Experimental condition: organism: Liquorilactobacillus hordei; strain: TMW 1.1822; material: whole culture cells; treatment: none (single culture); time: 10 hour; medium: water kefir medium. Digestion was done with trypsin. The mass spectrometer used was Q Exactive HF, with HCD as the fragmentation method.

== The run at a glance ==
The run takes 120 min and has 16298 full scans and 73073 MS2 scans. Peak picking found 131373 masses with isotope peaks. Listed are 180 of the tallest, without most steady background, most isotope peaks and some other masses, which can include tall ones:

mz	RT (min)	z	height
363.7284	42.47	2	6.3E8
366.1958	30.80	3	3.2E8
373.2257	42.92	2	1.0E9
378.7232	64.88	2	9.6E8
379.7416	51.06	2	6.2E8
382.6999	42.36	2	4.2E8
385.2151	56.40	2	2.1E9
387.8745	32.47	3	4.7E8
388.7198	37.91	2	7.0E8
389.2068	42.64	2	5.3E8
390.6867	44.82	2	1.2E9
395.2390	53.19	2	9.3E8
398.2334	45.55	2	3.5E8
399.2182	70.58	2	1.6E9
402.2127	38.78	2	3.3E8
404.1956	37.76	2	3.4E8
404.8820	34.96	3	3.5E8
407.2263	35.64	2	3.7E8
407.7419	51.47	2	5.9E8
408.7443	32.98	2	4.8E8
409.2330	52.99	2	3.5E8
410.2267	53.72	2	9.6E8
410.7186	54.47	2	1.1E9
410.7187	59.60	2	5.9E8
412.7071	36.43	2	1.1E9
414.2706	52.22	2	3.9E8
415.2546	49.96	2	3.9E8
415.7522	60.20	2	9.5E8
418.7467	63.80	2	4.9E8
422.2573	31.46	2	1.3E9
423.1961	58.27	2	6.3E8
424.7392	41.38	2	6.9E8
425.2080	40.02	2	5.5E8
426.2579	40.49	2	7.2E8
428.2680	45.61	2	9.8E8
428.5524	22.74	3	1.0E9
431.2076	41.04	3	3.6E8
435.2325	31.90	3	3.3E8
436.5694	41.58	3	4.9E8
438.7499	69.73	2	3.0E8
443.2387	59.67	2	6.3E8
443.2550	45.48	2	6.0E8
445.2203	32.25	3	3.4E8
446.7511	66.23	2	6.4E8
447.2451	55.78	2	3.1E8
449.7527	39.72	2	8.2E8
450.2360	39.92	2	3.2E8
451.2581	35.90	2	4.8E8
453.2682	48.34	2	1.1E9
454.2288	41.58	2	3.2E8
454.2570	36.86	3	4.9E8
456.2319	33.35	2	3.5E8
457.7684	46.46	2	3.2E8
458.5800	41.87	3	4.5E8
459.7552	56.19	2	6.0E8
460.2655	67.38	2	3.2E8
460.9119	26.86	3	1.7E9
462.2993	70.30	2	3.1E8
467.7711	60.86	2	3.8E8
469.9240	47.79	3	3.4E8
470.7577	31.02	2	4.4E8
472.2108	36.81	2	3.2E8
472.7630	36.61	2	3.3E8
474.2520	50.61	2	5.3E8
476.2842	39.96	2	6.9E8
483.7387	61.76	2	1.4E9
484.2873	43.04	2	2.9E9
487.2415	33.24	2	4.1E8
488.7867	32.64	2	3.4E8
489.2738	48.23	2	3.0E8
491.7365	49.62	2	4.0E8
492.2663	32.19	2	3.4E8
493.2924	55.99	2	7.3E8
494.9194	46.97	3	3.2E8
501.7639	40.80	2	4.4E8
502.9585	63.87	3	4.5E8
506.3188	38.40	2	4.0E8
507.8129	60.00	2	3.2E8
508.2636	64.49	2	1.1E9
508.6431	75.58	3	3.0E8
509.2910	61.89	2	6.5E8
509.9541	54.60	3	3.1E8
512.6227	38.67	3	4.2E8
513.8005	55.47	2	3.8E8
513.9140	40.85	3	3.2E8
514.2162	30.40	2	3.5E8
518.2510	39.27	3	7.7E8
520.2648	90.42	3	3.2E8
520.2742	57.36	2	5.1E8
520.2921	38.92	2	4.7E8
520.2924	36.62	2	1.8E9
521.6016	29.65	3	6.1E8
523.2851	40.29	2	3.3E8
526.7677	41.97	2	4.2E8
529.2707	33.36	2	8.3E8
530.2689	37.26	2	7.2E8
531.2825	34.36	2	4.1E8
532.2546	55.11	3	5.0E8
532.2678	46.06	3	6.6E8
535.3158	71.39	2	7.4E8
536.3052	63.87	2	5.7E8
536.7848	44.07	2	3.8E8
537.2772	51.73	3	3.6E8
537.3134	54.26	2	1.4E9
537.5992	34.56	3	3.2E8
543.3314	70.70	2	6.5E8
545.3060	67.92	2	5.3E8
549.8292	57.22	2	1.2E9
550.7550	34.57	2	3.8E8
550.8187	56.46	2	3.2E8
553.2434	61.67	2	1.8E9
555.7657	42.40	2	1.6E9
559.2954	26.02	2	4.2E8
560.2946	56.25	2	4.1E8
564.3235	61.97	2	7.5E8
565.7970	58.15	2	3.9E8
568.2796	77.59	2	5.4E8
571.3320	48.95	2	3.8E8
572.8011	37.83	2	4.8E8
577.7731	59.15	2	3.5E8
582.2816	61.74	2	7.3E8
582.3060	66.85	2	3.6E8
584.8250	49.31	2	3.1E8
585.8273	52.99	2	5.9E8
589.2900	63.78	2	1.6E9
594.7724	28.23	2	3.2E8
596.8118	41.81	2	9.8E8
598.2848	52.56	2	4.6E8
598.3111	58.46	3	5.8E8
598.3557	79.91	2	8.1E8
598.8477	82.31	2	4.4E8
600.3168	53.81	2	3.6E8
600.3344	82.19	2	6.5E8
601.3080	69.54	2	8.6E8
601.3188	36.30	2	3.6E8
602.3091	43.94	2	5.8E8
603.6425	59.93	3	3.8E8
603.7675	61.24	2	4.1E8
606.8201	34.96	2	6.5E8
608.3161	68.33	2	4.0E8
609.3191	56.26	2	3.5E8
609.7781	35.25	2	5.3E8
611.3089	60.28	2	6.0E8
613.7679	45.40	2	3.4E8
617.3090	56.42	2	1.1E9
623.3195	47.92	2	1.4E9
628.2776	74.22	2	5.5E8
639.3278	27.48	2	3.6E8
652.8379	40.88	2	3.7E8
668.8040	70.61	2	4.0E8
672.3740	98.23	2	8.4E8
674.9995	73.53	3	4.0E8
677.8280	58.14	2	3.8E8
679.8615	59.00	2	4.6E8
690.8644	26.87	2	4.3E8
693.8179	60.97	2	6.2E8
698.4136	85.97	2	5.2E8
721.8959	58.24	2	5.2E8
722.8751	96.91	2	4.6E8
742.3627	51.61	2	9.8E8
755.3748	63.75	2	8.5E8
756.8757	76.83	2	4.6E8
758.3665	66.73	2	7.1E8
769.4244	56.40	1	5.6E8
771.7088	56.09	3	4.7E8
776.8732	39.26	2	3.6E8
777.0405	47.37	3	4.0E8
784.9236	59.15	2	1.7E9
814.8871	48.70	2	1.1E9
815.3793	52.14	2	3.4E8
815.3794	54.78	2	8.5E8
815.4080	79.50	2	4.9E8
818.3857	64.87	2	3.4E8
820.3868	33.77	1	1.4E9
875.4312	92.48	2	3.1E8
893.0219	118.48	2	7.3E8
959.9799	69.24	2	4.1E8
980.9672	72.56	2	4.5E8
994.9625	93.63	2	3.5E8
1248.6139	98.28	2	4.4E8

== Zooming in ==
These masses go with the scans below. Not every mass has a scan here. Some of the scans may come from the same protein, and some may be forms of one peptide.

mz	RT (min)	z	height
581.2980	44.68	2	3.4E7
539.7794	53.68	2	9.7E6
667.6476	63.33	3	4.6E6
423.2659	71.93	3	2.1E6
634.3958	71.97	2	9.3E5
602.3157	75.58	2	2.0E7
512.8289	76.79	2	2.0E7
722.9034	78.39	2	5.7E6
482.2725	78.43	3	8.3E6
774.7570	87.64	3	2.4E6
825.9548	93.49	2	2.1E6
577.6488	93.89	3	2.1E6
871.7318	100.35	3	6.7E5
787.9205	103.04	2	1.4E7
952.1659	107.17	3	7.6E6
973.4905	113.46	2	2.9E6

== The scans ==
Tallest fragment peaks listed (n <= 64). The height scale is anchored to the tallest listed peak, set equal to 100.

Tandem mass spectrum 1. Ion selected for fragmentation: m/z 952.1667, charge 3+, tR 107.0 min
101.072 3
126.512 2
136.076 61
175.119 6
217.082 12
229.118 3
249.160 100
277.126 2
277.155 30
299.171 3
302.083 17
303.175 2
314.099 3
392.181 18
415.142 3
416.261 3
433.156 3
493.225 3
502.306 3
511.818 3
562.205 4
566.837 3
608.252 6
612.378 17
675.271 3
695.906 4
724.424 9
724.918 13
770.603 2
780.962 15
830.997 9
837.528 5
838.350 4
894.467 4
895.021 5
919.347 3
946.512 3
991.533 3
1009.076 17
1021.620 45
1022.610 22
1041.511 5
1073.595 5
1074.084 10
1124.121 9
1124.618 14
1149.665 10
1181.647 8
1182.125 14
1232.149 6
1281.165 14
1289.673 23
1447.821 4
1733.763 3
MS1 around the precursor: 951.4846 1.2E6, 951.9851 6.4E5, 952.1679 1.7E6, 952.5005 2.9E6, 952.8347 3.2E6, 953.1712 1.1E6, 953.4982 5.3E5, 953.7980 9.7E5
Top hit: YIDTDTELDEVLGQLQPSPKPVIQR (firm)
Fragment ions:
101.072 3 immonium Q
126.512 2 ?
136.076 61 immonium Y
175.119 6 y1
217.082 12 internal-DT
229.118 3 internal-ID
249.160 100 a2
277.126 2 ?
277.155 30 b2
299.171 3 internal-LGQ
302.083 17 ?
303.175 2 y2
314.099 3 ?
392.181 18 b3
415.142 3 ?
416.261 3 y3
433.156 3 internal-DTDT
493.225 3 b4
502.306 3 y9-H2O++
511.818 3 ?
562.205 4 ?
566.837 3 y10-NH3++
608.252 6 b5
612.378 17 y5
675.271 3 ?
695.906 4 y12++
724.424 9 y13++
724.918 13 ?
770.603 2 ?
780.962 15 y14++
830.997 9 ?
837.528 5 y7
838.350 4 b7
894.467 4 ?
895.021 5 y16++
919.347 3 ?
946.512 3 ?
991.533 3 ?
1009.076 17 y18++
1021.620 45 y9
1022.610 22 ?
1041.511 5 ?
1073.595 5 y19++
1074.084 10 ?
1124.121 9 y20++
1124.618 14 y20++ isotope
1149.665 10 y10
1181.647 8 y21++
1182.125 14 ?
1232.149 6 y22++
1281.165 14 y23-NH3++
1289.673 23 y23++
1447.821 4 y13
1733.763 3 ?

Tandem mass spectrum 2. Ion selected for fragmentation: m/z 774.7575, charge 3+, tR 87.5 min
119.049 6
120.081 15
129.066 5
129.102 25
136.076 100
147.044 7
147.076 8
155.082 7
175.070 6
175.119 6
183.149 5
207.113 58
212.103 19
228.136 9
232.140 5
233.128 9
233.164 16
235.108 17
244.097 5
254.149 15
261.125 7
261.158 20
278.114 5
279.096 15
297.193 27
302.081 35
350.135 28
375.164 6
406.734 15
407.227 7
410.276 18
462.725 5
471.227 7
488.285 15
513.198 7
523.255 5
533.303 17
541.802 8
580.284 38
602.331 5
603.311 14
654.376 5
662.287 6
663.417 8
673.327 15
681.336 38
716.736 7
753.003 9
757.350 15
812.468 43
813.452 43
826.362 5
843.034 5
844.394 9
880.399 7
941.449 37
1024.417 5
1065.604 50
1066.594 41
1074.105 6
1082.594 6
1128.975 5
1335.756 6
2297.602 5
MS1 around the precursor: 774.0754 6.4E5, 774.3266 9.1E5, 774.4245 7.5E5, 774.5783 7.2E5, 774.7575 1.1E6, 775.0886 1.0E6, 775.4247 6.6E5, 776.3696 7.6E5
Top hit: SSPNYANLPAKIPGVPINGLNGK isolated at M+1 (tentative)
Fragment ions:
119.049 6 ?
120.081 15 ?
129.066 5 ?
129.102 25 y1-H2O
136.076 100 immonium Y
147.044 7 ?
147.076 8 a2
155.082 7 ?
175.070 6 b2
175.119 6 ?
183.149 5 ?
207.113 58 ?
212.103 19 ?
228.136 9 ?
232.140 5 ?
233.128 9 ?
233.164 16 ?
235.108 17 ?
244.097 5 ?
254.149 15 internal-PGV
261.125 7 ?
261.158 20 ?
278.114 5 ?
279.096 15 ?
297.193 27 internal-PAK
302.081 35 ?
350.135 28 ?
375.164 6 internal-PNY
406.734 15 y8++
407.227 7 ?
410.276 18 internal-LPAK
462.725 5 ?
471.227 7 ?
488.285 15 y5
513.198 7 ?
523.255 5 ?
533.303 17 y11++
541.802 8 ?
580.284 38 ?
602.331 5 y6
603.311 14 ?
654.376 5 ?
662.287 6 ?
663.417 8 ?
673.327 15 internal-PNYANL
681.336 38 ?
716.736 7 ?
753.003 9 ?
757.350 15 ?
812.468 43 y8
813.452 43 ?
826.362 5 ?
843.034 5 ?
844.394 9 ?
880.399 7 ?
941.449 37 ?
1024.417 5 ?
1065.604 50 y11
1066.594 41 ?
1074.105 6 y21++
1082.594 6 ?
1128.975 5 ?
1335.756 6 ?
2297.602 5 ?

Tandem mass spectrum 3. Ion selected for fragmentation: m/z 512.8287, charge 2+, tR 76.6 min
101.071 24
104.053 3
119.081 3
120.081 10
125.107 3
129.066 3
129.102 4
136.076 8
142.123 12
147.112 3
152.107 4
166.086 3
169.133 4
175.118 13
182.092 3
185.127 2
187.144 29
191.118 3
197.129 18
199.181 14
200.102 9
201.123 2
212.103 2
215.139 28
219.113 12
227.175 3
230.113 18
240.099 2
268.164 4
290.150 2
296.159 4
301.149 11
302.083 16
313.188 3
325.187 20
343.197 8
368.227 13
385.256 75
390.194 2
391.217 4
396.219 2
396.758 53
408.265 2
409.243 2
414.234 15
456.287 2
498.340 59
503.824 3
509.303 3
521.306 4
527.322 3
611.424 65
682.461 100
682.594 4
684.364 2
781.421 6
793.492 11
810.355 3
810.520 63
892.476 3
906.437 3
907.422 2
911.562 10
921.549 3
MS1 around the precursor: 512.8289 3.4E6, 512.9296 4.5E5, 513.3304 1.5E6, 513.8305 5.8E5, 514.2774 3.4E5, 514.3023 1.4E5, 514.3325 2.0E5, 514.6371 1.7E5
Top hit: LTQAILPIR (firm)
Fragment ions:
101.071 24 immonium Q
104.053 3 ?
119.081 3 ?
120.081 10 ?
125.107 3 ?
129.066 3 ?
129.102 4 ?
136.076 8 ?
142.123 12 ?
147.112 3 ?
152.107 4 ?
166.086 3 ?
169.133 4 ?
175.118 13 y1
182.092 3 ?
185.127 2 internal-AI
187.144 29 a2
191.118 3 ?
197.129 18 b2-H2O
199.181 14 internal-IL-CO
200.102 9 internal-QA
201.123 2 ?
212.103 2 internal-TQ-H2O
215.139 28 b2
219.113 12 ?
227.175 3 internal-IL
230.113 18 internal-TQ
240.099 2 ?
268.164 4 ?
290.150 2 ?
296.159 4 ?
301.149 11 internal-TQA
302.083 16 ?
313.188 3 internal-QAI
325.187 20 b3-H2O
343.197 8 b3
368.227 13 y3-NH3
385.256 75 y3
390.194 2 ?
391.217 4 ?
396.219 2 ?
396.758 53 ?
408.265 2 ?
409.243 2 ?
414.234 15 b4
456.287 2 y8++
498.340 59 y4
503.824 3 parent-H2O++
509.303 3 b5-H2O
521.306 4 ?
527.322 3 b5
611.424 65 y5
682.461 100 y6
682.594 4 ?
684.364 2 ?
781.421 6 ?
793.492 11 y7-NH3
810.355 3 ?
810.520 63 y7
892.476 3 ?
906.437 3 ?
907.422 2 ?
911.562 10 y8
921.549 3 ?

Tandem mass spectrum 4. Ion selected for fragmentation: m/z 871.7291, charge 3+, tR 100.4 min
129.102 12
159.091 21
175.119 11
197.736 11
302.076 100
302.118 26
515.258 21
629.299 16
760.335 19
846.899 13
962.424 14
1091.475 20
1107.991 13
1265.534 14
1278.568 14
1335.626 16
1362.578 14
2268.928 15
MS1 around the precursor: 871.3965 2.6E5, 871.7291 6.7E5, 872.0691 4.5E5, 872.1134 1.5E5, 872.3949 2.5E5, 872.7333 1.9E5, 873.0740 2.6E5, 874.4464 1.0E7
Top hit: YKGLGEMDAEQLWETTMNPENR isolated at M+1 (good)
Fragment ions:
129.102 12 ?
159.091 21 immonium W
175.119 11 y1
197.736 11 ?
302.076 100 ?
302.118 26 ?
515.258 21 y4
629.299 16 y5
760.335 19 y6
846.899 13 ?
962.424 14 y8
1091.475 20 y9
1107.991 13 ?
1265.534 14 ?
1278.568 14 ?
1335.626 16 b12
1362.578 14 ?
2268.928 15 ?

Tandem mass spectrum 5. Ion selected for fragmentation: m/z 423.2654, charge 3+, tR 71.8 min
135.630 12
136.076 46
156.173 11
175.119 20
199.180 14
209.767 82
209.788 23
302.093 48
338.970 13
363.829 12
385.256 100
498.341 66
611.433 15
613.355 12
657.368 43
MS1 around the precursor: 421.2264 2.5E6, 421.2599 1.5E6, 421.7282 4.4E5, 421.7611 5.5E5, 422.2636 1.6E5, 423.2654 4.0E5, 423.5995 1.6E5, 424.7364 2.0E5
Against scan 3, this peptide measures about 243.13 Da heavier. The peaks in common include scan 3's y1, y3 and y4. Moved by the same mass: scan 3's b4 to 657.368 (b6 here).
Top hit: SRLTQAILPIR (good)
Fragment ions:
135.630 12 ?
136.076 46 ?
156.173 11 ?
175.119 20 y1
199.180 14 ?
209.767 82 ?
209.788 23 ?
302.093 48 ?
338.970 13 ?
363.829 12 ?
385.256 100 y3
498.341 66 y4
611.433 15 ?
613.355 12 ?
657.368 43 b6

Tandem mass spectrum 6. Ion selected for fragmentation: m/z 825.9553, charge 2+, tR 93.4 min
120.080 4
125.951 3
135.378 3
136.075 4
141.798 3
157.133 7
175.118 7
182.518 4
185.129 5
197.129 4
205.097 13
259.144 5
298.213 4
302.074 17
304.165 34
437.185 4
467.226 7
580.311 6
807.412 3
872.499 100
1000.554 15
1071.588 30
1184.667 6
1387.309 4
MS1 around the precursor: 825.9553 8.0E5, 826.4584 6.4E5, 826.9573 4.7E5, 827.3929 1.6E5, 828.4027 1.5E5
Top hit: GFVYIAQPPLYQVR (firm)
Fragment ions:
120.080 4 immonium F
125.951 3 ?
135.378 3 ?
136.075 4 immonium Y
141.798 3 ?
157.133 7 internal-IA-CO
175.118 7 y1
182.518 4 ?
185.129 5 internal-IA
197.129 4 ?
205.097 13 b2
259.144 5 ?
298.213 4 ?
302.074 17 ?
304.165 34 b3
437.185 4 ?
467.226 7 b4
580.311 6 b5
807.412 3 ?
872.499 100 y7
1000.554 15 y8
1071.588 30 y9
1184.667 6 y10
1387.309 4 ?

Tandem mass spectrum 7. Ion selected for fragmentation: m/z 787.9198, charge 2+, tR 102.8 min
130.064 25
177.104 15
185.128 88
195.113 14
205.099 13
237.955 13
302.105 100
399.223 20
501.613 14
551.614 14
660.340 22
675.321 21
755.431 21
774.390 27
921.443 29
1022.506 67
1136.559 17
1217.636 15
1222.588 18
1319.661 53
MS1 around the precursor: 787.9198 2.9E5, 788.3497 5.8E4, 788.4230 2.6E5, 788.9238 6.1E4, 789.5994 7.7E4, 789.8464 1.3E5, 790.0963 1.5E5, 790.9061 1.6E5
Top hit: IAAPSLTFVQDAWR (good)
Fragment ions:
130.064 25 ?
177.104 15 ?
185.128 88 b2
195.113 14 ?
205.099 13 ?
237.955 13 ?
302.105 100 ?
399.223 20 internal-PSLT
501.613 14 ?
551.614 14 ?
660.340 22 y11++
675.321 21 y5
755.431 21 ?
774.390 27 y6
921.443 29 ?
1022.506 67 y8
1136.559 17 ?
1217.636 15 ?
1222.588 18 ?
1319.661 53 ?

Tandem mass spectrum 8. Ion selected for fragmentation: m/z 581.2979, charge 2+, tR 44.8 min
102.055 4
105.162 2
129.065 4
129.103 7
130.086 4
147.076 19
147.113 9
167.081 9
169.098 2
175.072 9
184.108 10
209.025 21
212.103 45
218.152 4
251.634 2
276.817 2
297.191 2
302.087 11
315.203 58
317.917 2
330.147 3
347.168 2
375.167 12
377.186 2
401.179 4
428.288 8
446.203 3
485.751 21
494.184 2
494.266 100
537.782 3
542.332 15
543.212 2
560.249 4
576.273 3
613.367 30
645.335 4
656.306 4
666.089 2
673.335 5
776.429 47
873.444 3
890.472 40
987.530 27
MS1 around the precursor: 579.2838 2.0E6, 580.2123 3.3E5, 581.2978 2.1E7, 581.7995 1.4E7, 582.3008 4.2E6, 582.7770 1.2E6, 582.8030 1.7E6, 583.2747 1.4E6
Top hit: SSPNYANLPAK (firm)
Fragment ions:
102.055 4 ?
105.162 2 ?
129.065 4 ?
129.103 7 y1-H2O
130.086 4 y1-NH3
147.076 19 a2
147.113 9 y1
167.081 9 ?
169.098 2 internal-PA
175.072 9 b2
184.108 10 internal-PN-CO
209.025 21 ?
212.103 45 internal-PN
218.152 4 y2
251.634 2 ?
276.817 2 ?
297.191 2 y3-H2O
302.087 11 ?
315.203 58 y3
317.917 2 ?
330.147 3 ?
347.168 2 ?
375.167 12 internal-PNY
377.186 2 ?
401.179 4 ?
428.288 8 y4
446.203 3 internal-PNYA
485.751 21 y9-NH3++
494.184 2 ?
494.266 100 y9++
537.782 3 y10++
542.332 15 y5
543.212 2 ?
560.249 4 internal-PNYAN
576.273 3 ?
613.367 30 y6
645.335 4 ?
656.306 4 ?
666.089 2 ?
673.335 5 internal-PNYANL
776.429 47 y7
873.444 3 y8-NH3
890.472 40 y8
987.530 27 y9

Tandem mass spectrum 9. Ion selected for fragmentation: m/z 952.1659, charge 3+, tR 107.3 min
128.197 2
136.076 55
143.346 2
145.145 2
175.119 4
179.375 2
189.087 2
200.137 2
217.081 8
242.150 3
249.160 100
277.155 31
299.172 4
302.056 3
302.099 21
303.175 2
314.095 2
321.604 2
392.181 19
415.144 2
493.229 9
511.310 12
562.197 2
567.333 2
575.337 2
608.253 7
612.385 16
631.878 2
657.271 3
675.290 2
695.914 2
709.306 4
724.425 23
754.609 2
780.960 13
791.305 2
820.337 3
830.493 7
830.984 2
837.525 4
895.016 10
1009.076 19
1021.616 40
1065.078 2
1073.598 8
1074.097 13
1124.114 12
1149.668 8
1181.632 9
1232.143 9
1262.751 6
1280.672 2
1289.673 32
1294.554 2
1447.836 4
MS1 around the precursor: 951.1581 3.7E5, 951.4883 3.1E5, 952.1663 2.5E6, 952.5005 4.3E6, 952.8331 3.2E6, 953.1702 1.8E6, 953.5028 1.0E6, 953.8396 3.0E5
Same precursor as scan 1 and at about the same time. The peaks in common include that scan's y14++, y16++, y18++, y19++, y20++, y21++, y22++ and y23++.
Top hit: YIDTDTELDEVLGQLQPSPKPVIQR (firm)
Fragment ions:
128.197 2 ?
136.076 55 immonium Y
143.346 2 ?
145.145 2 ?
175.119 4 y1
179.375 2 ?
189.087 2 internal-DT-CO
200.137 2 ?
217.081 8 internal-DT
242.150 3 internal-QL
249.160 100 a2
277.155 31 b2
299.172 4 internal-LGQ
302.056 3 ?
302.099 21 ?
303.175 2 y2
314.095 2 ?
321.604 2 ?
392.181 19 b3
415.144 2 ?
493.229 9 b4
511.310 12 y9++
562.197 2 ?
567.333 2 ?
575.337 2 y10++
608.253 7 b5
612.385 16 y5
631.878 2 y11++
657.271 3 ?
675.290 2 ?
695.914 2 y12++
709.306 4 b6
724.425 23 y13++
754.609 2 ?
780.960 13 y14++
791.305 2 ?
820.337 3 b7-H2O
830.493 7 y15++
830.984 2 ?
837.525 4 y7
895.016 10 y16++
1009.076 19 y18++
1021.616 40 y9
1065.078 2 y19-NH3++
1073.598 8 y19++
1074.097 13 y19++ isotope
1124.114 12 y20++
1149.668 8 y10
1181.632 9 y21++
1232.143 9 y22++
1262.751 6 y11
1280.672 2 y23-H2O++
1289.673 32 y23++
1294.554 2 b11
1447.836 4 y13

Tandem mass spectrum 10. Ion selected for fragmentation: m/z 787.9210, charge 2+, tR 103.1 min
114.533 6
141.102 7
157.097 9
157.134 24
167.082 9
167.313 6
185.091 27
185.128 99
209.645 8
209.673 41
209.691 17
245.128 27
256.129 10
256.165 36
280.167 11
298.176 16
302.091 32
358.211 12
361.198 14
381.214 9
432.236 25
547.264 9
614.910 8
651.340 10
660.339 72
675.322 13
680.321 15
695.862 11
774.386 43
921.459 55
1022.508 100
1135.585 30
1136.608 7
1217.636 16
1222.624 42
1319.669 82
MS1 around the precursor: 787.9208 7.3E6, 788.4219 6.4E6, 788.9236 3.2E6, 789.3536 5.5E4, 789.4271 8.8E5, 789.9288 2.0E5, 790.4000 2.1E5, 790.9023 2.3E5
The same precursor as scan 7 and at about the same time. Recurring here: scan 7's b2, y5, y6, y8 and y11++.
Top hit: IAAPSLTFVQDAWR (firm)
Fragment ions:
114.533 6 ?
141.102 7 ?
157.097 9 internal-PS-CO
157.134 24 a2
167.082 9 internal-PS-H2O
167.313 6 ?
185.091 27 internal-PS
185.128 99 b2
209.645 8 ?
209.673 41 ?
209.691 17 ?
245.128 27 ?
256.129 10 internal-APS
256.165 36 b3
280.167 11 internal-PSL-H2O
298.176 16 internal-PSL
302.091 32 ?
358.211 12 ?
361.198 14 y2
381.214 9 ?
432.236 25 y3
547.264 9 y4
614.910 8 ?
651.340 10 y11-H2O++
660.339 72 y11++
675.322 13 y5
680.321 15 ?
695.862 11 y12++
774.386 43 y6
921.459 55 y7
1022.508 100 y8
1135.585 30 y9
1136.608 7 ?
1217.636 16 ?
1222.624 42 y10
1319.669 82 y11

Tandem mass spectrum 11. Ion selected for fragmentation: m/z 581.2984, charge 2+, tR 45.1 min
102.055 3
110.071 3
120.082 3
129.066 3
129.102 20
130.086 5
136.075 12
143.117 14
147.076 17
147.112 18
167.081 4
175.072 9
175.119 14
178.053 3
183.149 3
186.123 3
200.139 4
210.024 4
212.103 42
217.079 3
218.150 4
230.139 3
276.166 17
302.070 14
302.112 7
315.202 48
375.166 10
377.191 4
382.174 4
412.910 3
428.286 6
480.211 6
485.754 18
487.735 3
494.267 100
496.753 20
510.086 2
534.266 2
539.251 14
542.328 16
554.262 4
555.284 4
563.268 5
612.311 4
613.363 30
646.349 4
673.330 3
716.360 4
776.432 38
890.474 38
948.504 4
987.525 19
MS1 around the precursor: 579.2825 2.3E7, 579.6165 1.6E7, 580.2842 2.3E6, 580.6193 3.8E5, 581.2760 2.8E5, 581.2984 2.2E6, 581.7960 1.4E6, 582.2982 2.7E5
Same precursor as scan 8 and at about the same time. Recurring here: scan 8's y3, y4, y5, y6, y7, y8, y9 and y9++.
Top hit: SSPNYANLPAK (firm)
Fragment ions:
102.055 3 ?
110.071 3 ?
120.082 3 ?
129.066 3 ?
129.102 20 y1-H2O
130.086 5 y1-NH3
136.075 12 immonium Y
143.117 14 ?
147.076 17 a2
147.112 18 y1
167.081 4 ?
175.072 9 b2
175.119 14 ?
178.053 3 ?
183.149 3 ?
186.123 3 ?
200.139 4 y2-H2O
210.024 4 ?
212.103 42 internal-PN
217.079 3 ?
218.150 4 y2
230.139 3 ?
276.166 17 ?
302.070 14 ?
302.112 7 ?
315.202 48 y3
375.166 10 internal-PNY
377.191 4 ?
382.174 4 ?
412.910 3 ?
428.286 6 y4
480.211 6 ?
485.754 18 y9-NH3++
487.735 3 ?
494.267 100 y9++
496.753 20 ?
510.086 2 ?
534.266 2 ?
539.251 14 ?
542.328 16 y5
554.262 4 ?
555.284 4 ?
563.268 5 ?
612.311 4 ?
613.363 30 y6
646.349 4 ?
673.330 3 internal-PNYANL
716.360 4 ?
776.432 38 y7
890.474 38 y8
948.504 4 ?
987.525 19 y9

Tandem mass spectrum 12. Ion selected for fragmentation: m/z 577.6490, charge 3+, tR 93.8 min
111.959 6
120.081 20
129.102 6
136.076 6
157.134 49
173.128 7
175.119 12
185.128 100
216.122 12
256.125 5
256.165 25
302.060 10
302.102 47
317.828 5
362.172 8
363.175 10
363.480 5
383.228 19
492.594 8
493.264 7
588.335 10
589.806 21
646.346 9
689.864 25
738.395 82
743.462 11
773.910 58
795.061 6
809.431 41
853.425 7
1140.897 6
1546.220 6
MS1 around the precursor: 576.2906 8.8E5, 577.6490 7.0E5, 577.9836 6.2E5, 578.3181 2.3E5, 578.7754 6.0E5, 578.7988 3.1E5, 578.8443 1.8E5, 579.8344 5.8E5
Against scan 10, this peptide measures about 156.10 Da heavier. Shared peaks include scan 10's b2 and b3. Shifted by that mass, divided by the ion's charge: scan 10's y3 to 588.335 (y4 here), y11++ to 738.395 (y12++ here), y12++ to 773.910 (y13++ here).
Top hit: IAAPSLTFVQDAWRR (firm)
Fragment ions:
111.959 6 ?
120.081 20 immonium F
129.102 6 ?
136.076 6 ?
157.134 49 a2
173.128 7 ?
175.119 12 y1
185.128 100 b2
216.122 12 ?
256.125 5 ?
256.165 25 b3
302.060 10 ?
302.102 47 ?
317.828 5 ?
362.172 8 ?
363.175 10 ?
363.480 5 ?
383.228 19 ?
492.594 8 y12+++
493.264 7 ?
588.335 10 y4
589.806 21 y9++
646.346 9 y10++
689.864 25 y11++
738.395 82 y12++
743.462 11 ?
773.910 58 y13++
795.061 6 ?
809.431 41 y14++
853.425 7 ?
1140.897 6 ?
1546.220 6 ?

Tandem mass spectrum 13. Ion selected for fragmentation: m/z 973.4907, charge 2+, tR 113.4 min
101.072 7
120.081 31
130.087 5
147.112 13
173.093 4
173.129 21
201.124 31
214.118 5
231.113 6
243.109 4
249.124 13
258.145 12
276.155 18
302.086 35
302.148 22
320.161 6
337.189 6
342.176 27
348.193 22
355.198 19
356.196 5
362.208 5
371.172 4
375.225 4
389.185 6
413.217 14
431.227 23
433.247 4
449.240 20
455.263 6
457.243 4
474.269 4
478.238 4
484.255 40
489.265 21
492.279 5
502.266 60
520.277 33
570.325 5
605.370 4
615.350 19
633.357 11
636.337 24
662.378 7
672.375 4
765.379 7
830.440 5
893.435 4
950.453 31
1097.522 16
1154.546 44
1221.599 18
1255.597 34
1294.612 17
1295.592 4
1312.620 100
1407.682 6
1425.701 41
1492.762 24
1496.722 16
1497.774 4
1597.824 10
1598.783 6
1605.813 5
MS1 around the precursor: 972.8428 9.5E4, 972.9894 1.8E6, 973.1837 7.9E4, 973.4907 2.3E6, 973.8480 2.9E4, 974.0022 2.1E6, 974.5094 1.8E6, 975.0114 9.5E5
Top hit: SLFTALGTGFGQEFNVEK isolated at M+1 (firm)
Fragment ions:
101.072 7 immonium Q
120.081 31 immonium F
130.087 5 y1-NH3
147.112 13 y1
173.093 4 internal-TA
173.129 21 a2
201.124 31 b2
214.118 5 internal-NV
231.113 6 internal-FT-H2O
243.109 4 ?
249.124 13 internal-FT
258.145 12 y2-H2O
276.155 18 y2
302.086 35 ?
302.148 22 internal-FTA-H2O
320.161 6 internal-FTA
337.189 6 ?
342.176 27 ?
348.193 22 b3
355.198 19 ?
356.196 5 ?
362.208 5 internal-LFT
371.172 4 ?
375.225 4 y3
389.185 6 ?
413.217 14 ?
431.227 23 b4-H2O
433.247 4 internal-LFTA
449.240 20 b4
455.263 6 ?
457.243 4 ?
474.269 4 ?
478.238 4 ?
484.255 40 ?
489.265 21 y4
492.279 5 a5
502.266 60 b5-H2O
520.277 33 b5
570.325 5 ?
605.370 4 a6
615.350 19 b6-H2O
633.357 11 b6
636.337 24 y5
662.378 7 ?
672.375 4 b7-H2O
765.379 7 y6
830.440 5 b9-H2O
893.435 4 y7
950.453 31 y8
1097.522 16 y9
1154.546 44 y10
1221.599 18 ?
1255.597 34 y11
1294.612 17 y12-H2O
1295.592 4 y12-NH3
1312.620 100 y12
1407.682 6 y13-H2O
1425.701 41 y13
1492.762 24 ?
1496.722 16 y14
1497.774 4 ?
1597.824 10 ?
1598.783 6 ?
1605.813 5 ?

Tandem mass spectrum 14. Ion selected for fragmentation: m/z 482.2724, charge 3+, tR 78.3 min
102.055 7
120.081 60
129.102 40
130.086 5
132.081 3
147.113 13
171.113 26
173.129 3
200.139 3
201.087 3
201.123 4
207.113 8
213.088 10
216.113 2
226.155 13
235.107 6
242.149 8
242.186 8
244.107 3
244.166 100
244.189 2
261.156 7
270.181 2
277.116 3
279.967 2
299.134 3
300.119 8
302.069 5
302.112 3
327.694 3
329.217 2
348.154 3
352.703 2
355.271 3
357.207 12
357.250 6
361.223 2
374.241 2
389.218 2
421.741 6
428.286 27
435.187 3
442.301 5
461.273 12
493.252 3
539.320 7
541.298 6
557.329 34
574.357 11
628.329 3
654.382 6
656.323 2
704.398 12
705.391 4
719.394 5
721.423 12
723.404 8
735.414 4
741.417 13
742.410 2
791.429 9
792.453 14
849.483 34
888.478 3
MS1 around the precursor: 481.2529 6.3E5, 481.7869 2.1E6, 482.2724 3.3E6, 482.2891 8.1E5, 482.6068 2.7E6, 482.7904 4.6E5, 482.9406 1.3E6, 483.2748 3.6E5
Top hit: IKLSPDSFEALPK (firm)
Fragment ions:
102.055 7 immonium E
120.081 60 immonium F
129.102 40 y1-H2O
130.086 5 y1-NH3
132.081 3 ?
147.113 13 y1
171.113 26 ?
173.129 3 internal-LS-CO
200.139 3 ?
201.087 3 internal-EA
201.123 4 internal-LS
207.113 8 internal-SF-CO
213.088 10 internal-PD
216.113 2 ?
226.155 13 y2-H2O
235.107 6 internal-SF
242.149 8 ?
242.186 8 b2
244.107 3 ?
244.166 100 y2
244.189 2 ?
261.156 7 ?
270.181 2 b5++
277.116 3 internal-FE
279.967 2 ?
299.134 3 ?
300.119 8 internal-SPD
302.069 5 ?
302.112 3 ?
327.694 3 b6++
329.217 2 internal-KLS
348.154 3 internal-FEA
352.703 2 y6++
355.271 3 b3
357.207 12 ?
357.250 6 y3
361.223 2 ?
374.241 2 ?
389.218 2 ?
421.741 6 ?
428.286 27 y4
435.187 3 internal-SFEA
442.301 5 b4
461.273 12 ?
493.252 3 y9-H2O++
539.320 7 y5-H2O
541.298 6 ?
557.329 34 y5
574.357 11 ?
628.329 3 ?
654.382 6 b6
656.323 2 ?
704.398 12 y6
705.391 4 ?
719.394 5 ?
721.423 12 ?
723.404 8 b7-H2O
735.414 4 ?
741.417 13 b7
742.410 2 ?
791.429 9 y7
792.453 14 ?
849.483 34 ?
888.478 3 b8
Probably co-isolated: IGAFLSLNK/2 at m/z 481.79, with b2 171.113, b3 242.149, y2 261.156, y3 374.241, b4 389.218, y4 461.273, y5 574.357, y6 721.423, y8 849.483

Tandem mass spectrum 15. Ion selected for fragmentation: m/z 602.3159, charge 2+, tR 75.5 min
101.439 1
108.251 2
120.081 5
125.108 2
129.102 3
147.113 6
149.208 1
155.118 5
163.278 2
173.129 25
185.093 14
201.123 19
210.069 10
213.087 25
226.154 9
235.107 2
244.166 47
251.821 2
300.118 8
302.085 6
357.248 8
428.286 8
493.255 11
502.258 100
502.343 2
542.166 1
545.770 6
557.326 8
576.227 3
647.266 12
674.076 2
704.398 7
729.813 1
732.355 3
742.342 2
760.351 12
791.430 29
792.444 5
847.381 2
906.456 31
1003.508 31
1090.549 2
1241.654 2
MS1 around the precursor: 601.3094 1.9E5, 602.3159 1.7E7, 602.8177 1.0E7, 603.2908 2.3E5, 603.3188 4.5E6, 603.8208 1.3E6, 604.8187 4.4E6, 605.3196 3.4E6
Compared with scan 14, the neutral mass is about 241.18 Da lighter. Recurring here: scan 14's y1, y2, y3, y4, y5, y6 and y7. Shifted by that mass: scan 14's b4 to 201.123 (b2 here).
Top hit: LSPDSFEALPK (firm)
Fragment ions:
101.439 1 ?
108.251 2 ?
120.081 5 immonium F
125.108 2 ?
129.102 3 y1-H2O
147.113 6 y1
149.208 1 ?
155.118 5 ?
163.278 2 ?
173.129 25 a2
185.093 14 internal-SP
201.123 19 b2
210.069 10 ?
213.087 25 internal-PD
226.154 9 y2-H2O
235.107 2 internal-SF
244.166 47 y2
251.821 2 ?
300.118 8 internal-SPD
302.085 6 ?
357.248 8 y3
428.286 8 y4
493.255 11 y9-H2O++
502.258 100 y9++
502.343 2 ?
542.166 1 ?
545.770 6 y10++
557.326 8 y5
576.227 3 internal-PDSFE
647.266 12 internal-PDSFEA
674.076 2 ?
704.398 7 y6
729.813 1 ?
732.355 3 ?
742.342 2 ?
760.351 12 ?
791.430 29 y7
792.444 5 ?
847.381 2 b8
906.456 31 y8
1003.508 31 y9
1090.549 2 y10
1241.654 2 ?

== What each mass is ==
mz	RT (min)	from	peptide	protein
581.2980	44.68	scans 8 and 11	SSPNYANLPAK	Peptide ABC transporter permease (A0A3S6QMB8)
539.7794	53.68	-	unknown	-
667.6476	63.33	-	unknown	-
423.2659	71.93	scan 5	SRLTQAILPIR	gyrB
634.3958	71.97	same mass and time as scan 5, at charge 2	SRLTQAILPIR	gyrB
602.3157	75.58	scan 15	LSPDSFEALPK	Peptide ABC transporter permease (A0A3S6QMB8)
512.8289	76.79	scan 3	LTQAILPIR	gyrB
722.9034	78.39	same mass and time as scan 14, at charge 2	IKLSPDSFEALPK	Peptide ABC transporter permease (A0A3S6QMB8)
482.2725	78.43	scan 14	IKLSPDSFEALPK	Peptide ABC transporter permease (A0A3S6QMB8)
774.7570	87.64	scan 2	SSPNYANLPAKIPGVPINGLNGK isolated at M+1 (uncertain)	Peptide ABC transporter permease (A0A3S6QMB8), if the peptide is right
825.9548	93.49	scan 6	GFVYIAQPPLYQVR	gyrB
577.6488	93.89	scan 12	IAAPSLTFVQDAWRR	Peptide ABC transporter permease (A0A3S6QMB8)
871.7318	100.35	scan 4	YKGLGEMDAEQLWETTMNPENR isolated at M+1	gyrB
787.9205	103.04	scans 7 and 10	IAAPSLTFVQDAWR	Peptide ABC transporter permease (A0A3S6QMB8)
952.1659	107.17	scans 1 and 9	YIDTDTELDEVLGQLQPSPKPVIQR	gyrB
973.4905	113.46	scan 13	SLFTALGTGFGQEFNVEK isolated at M+1	gyrB

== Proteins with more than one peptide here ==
- Scans 1, 3, 4, 5, 6, 9 and 13: 6 peptides of DNA gyrase subunit B (gyrB, A0A3S6QLJ1, Liquorilactobacillus hordei). These scans cover residues 452-462, 484-501, 539-552 and 559-605 of its 649 residues.
- Scans 7, 8, 10, 11, 12, 14 and 15: 5 peptides of Peptide ABC transporter permease (BSQ49_01070, A0A3S6QMB8, Liquorilactobacillus hordei). These scans cover residues 5-17, 26-40 and 76-86 of its 341 residues. Scan 2 may belong here too.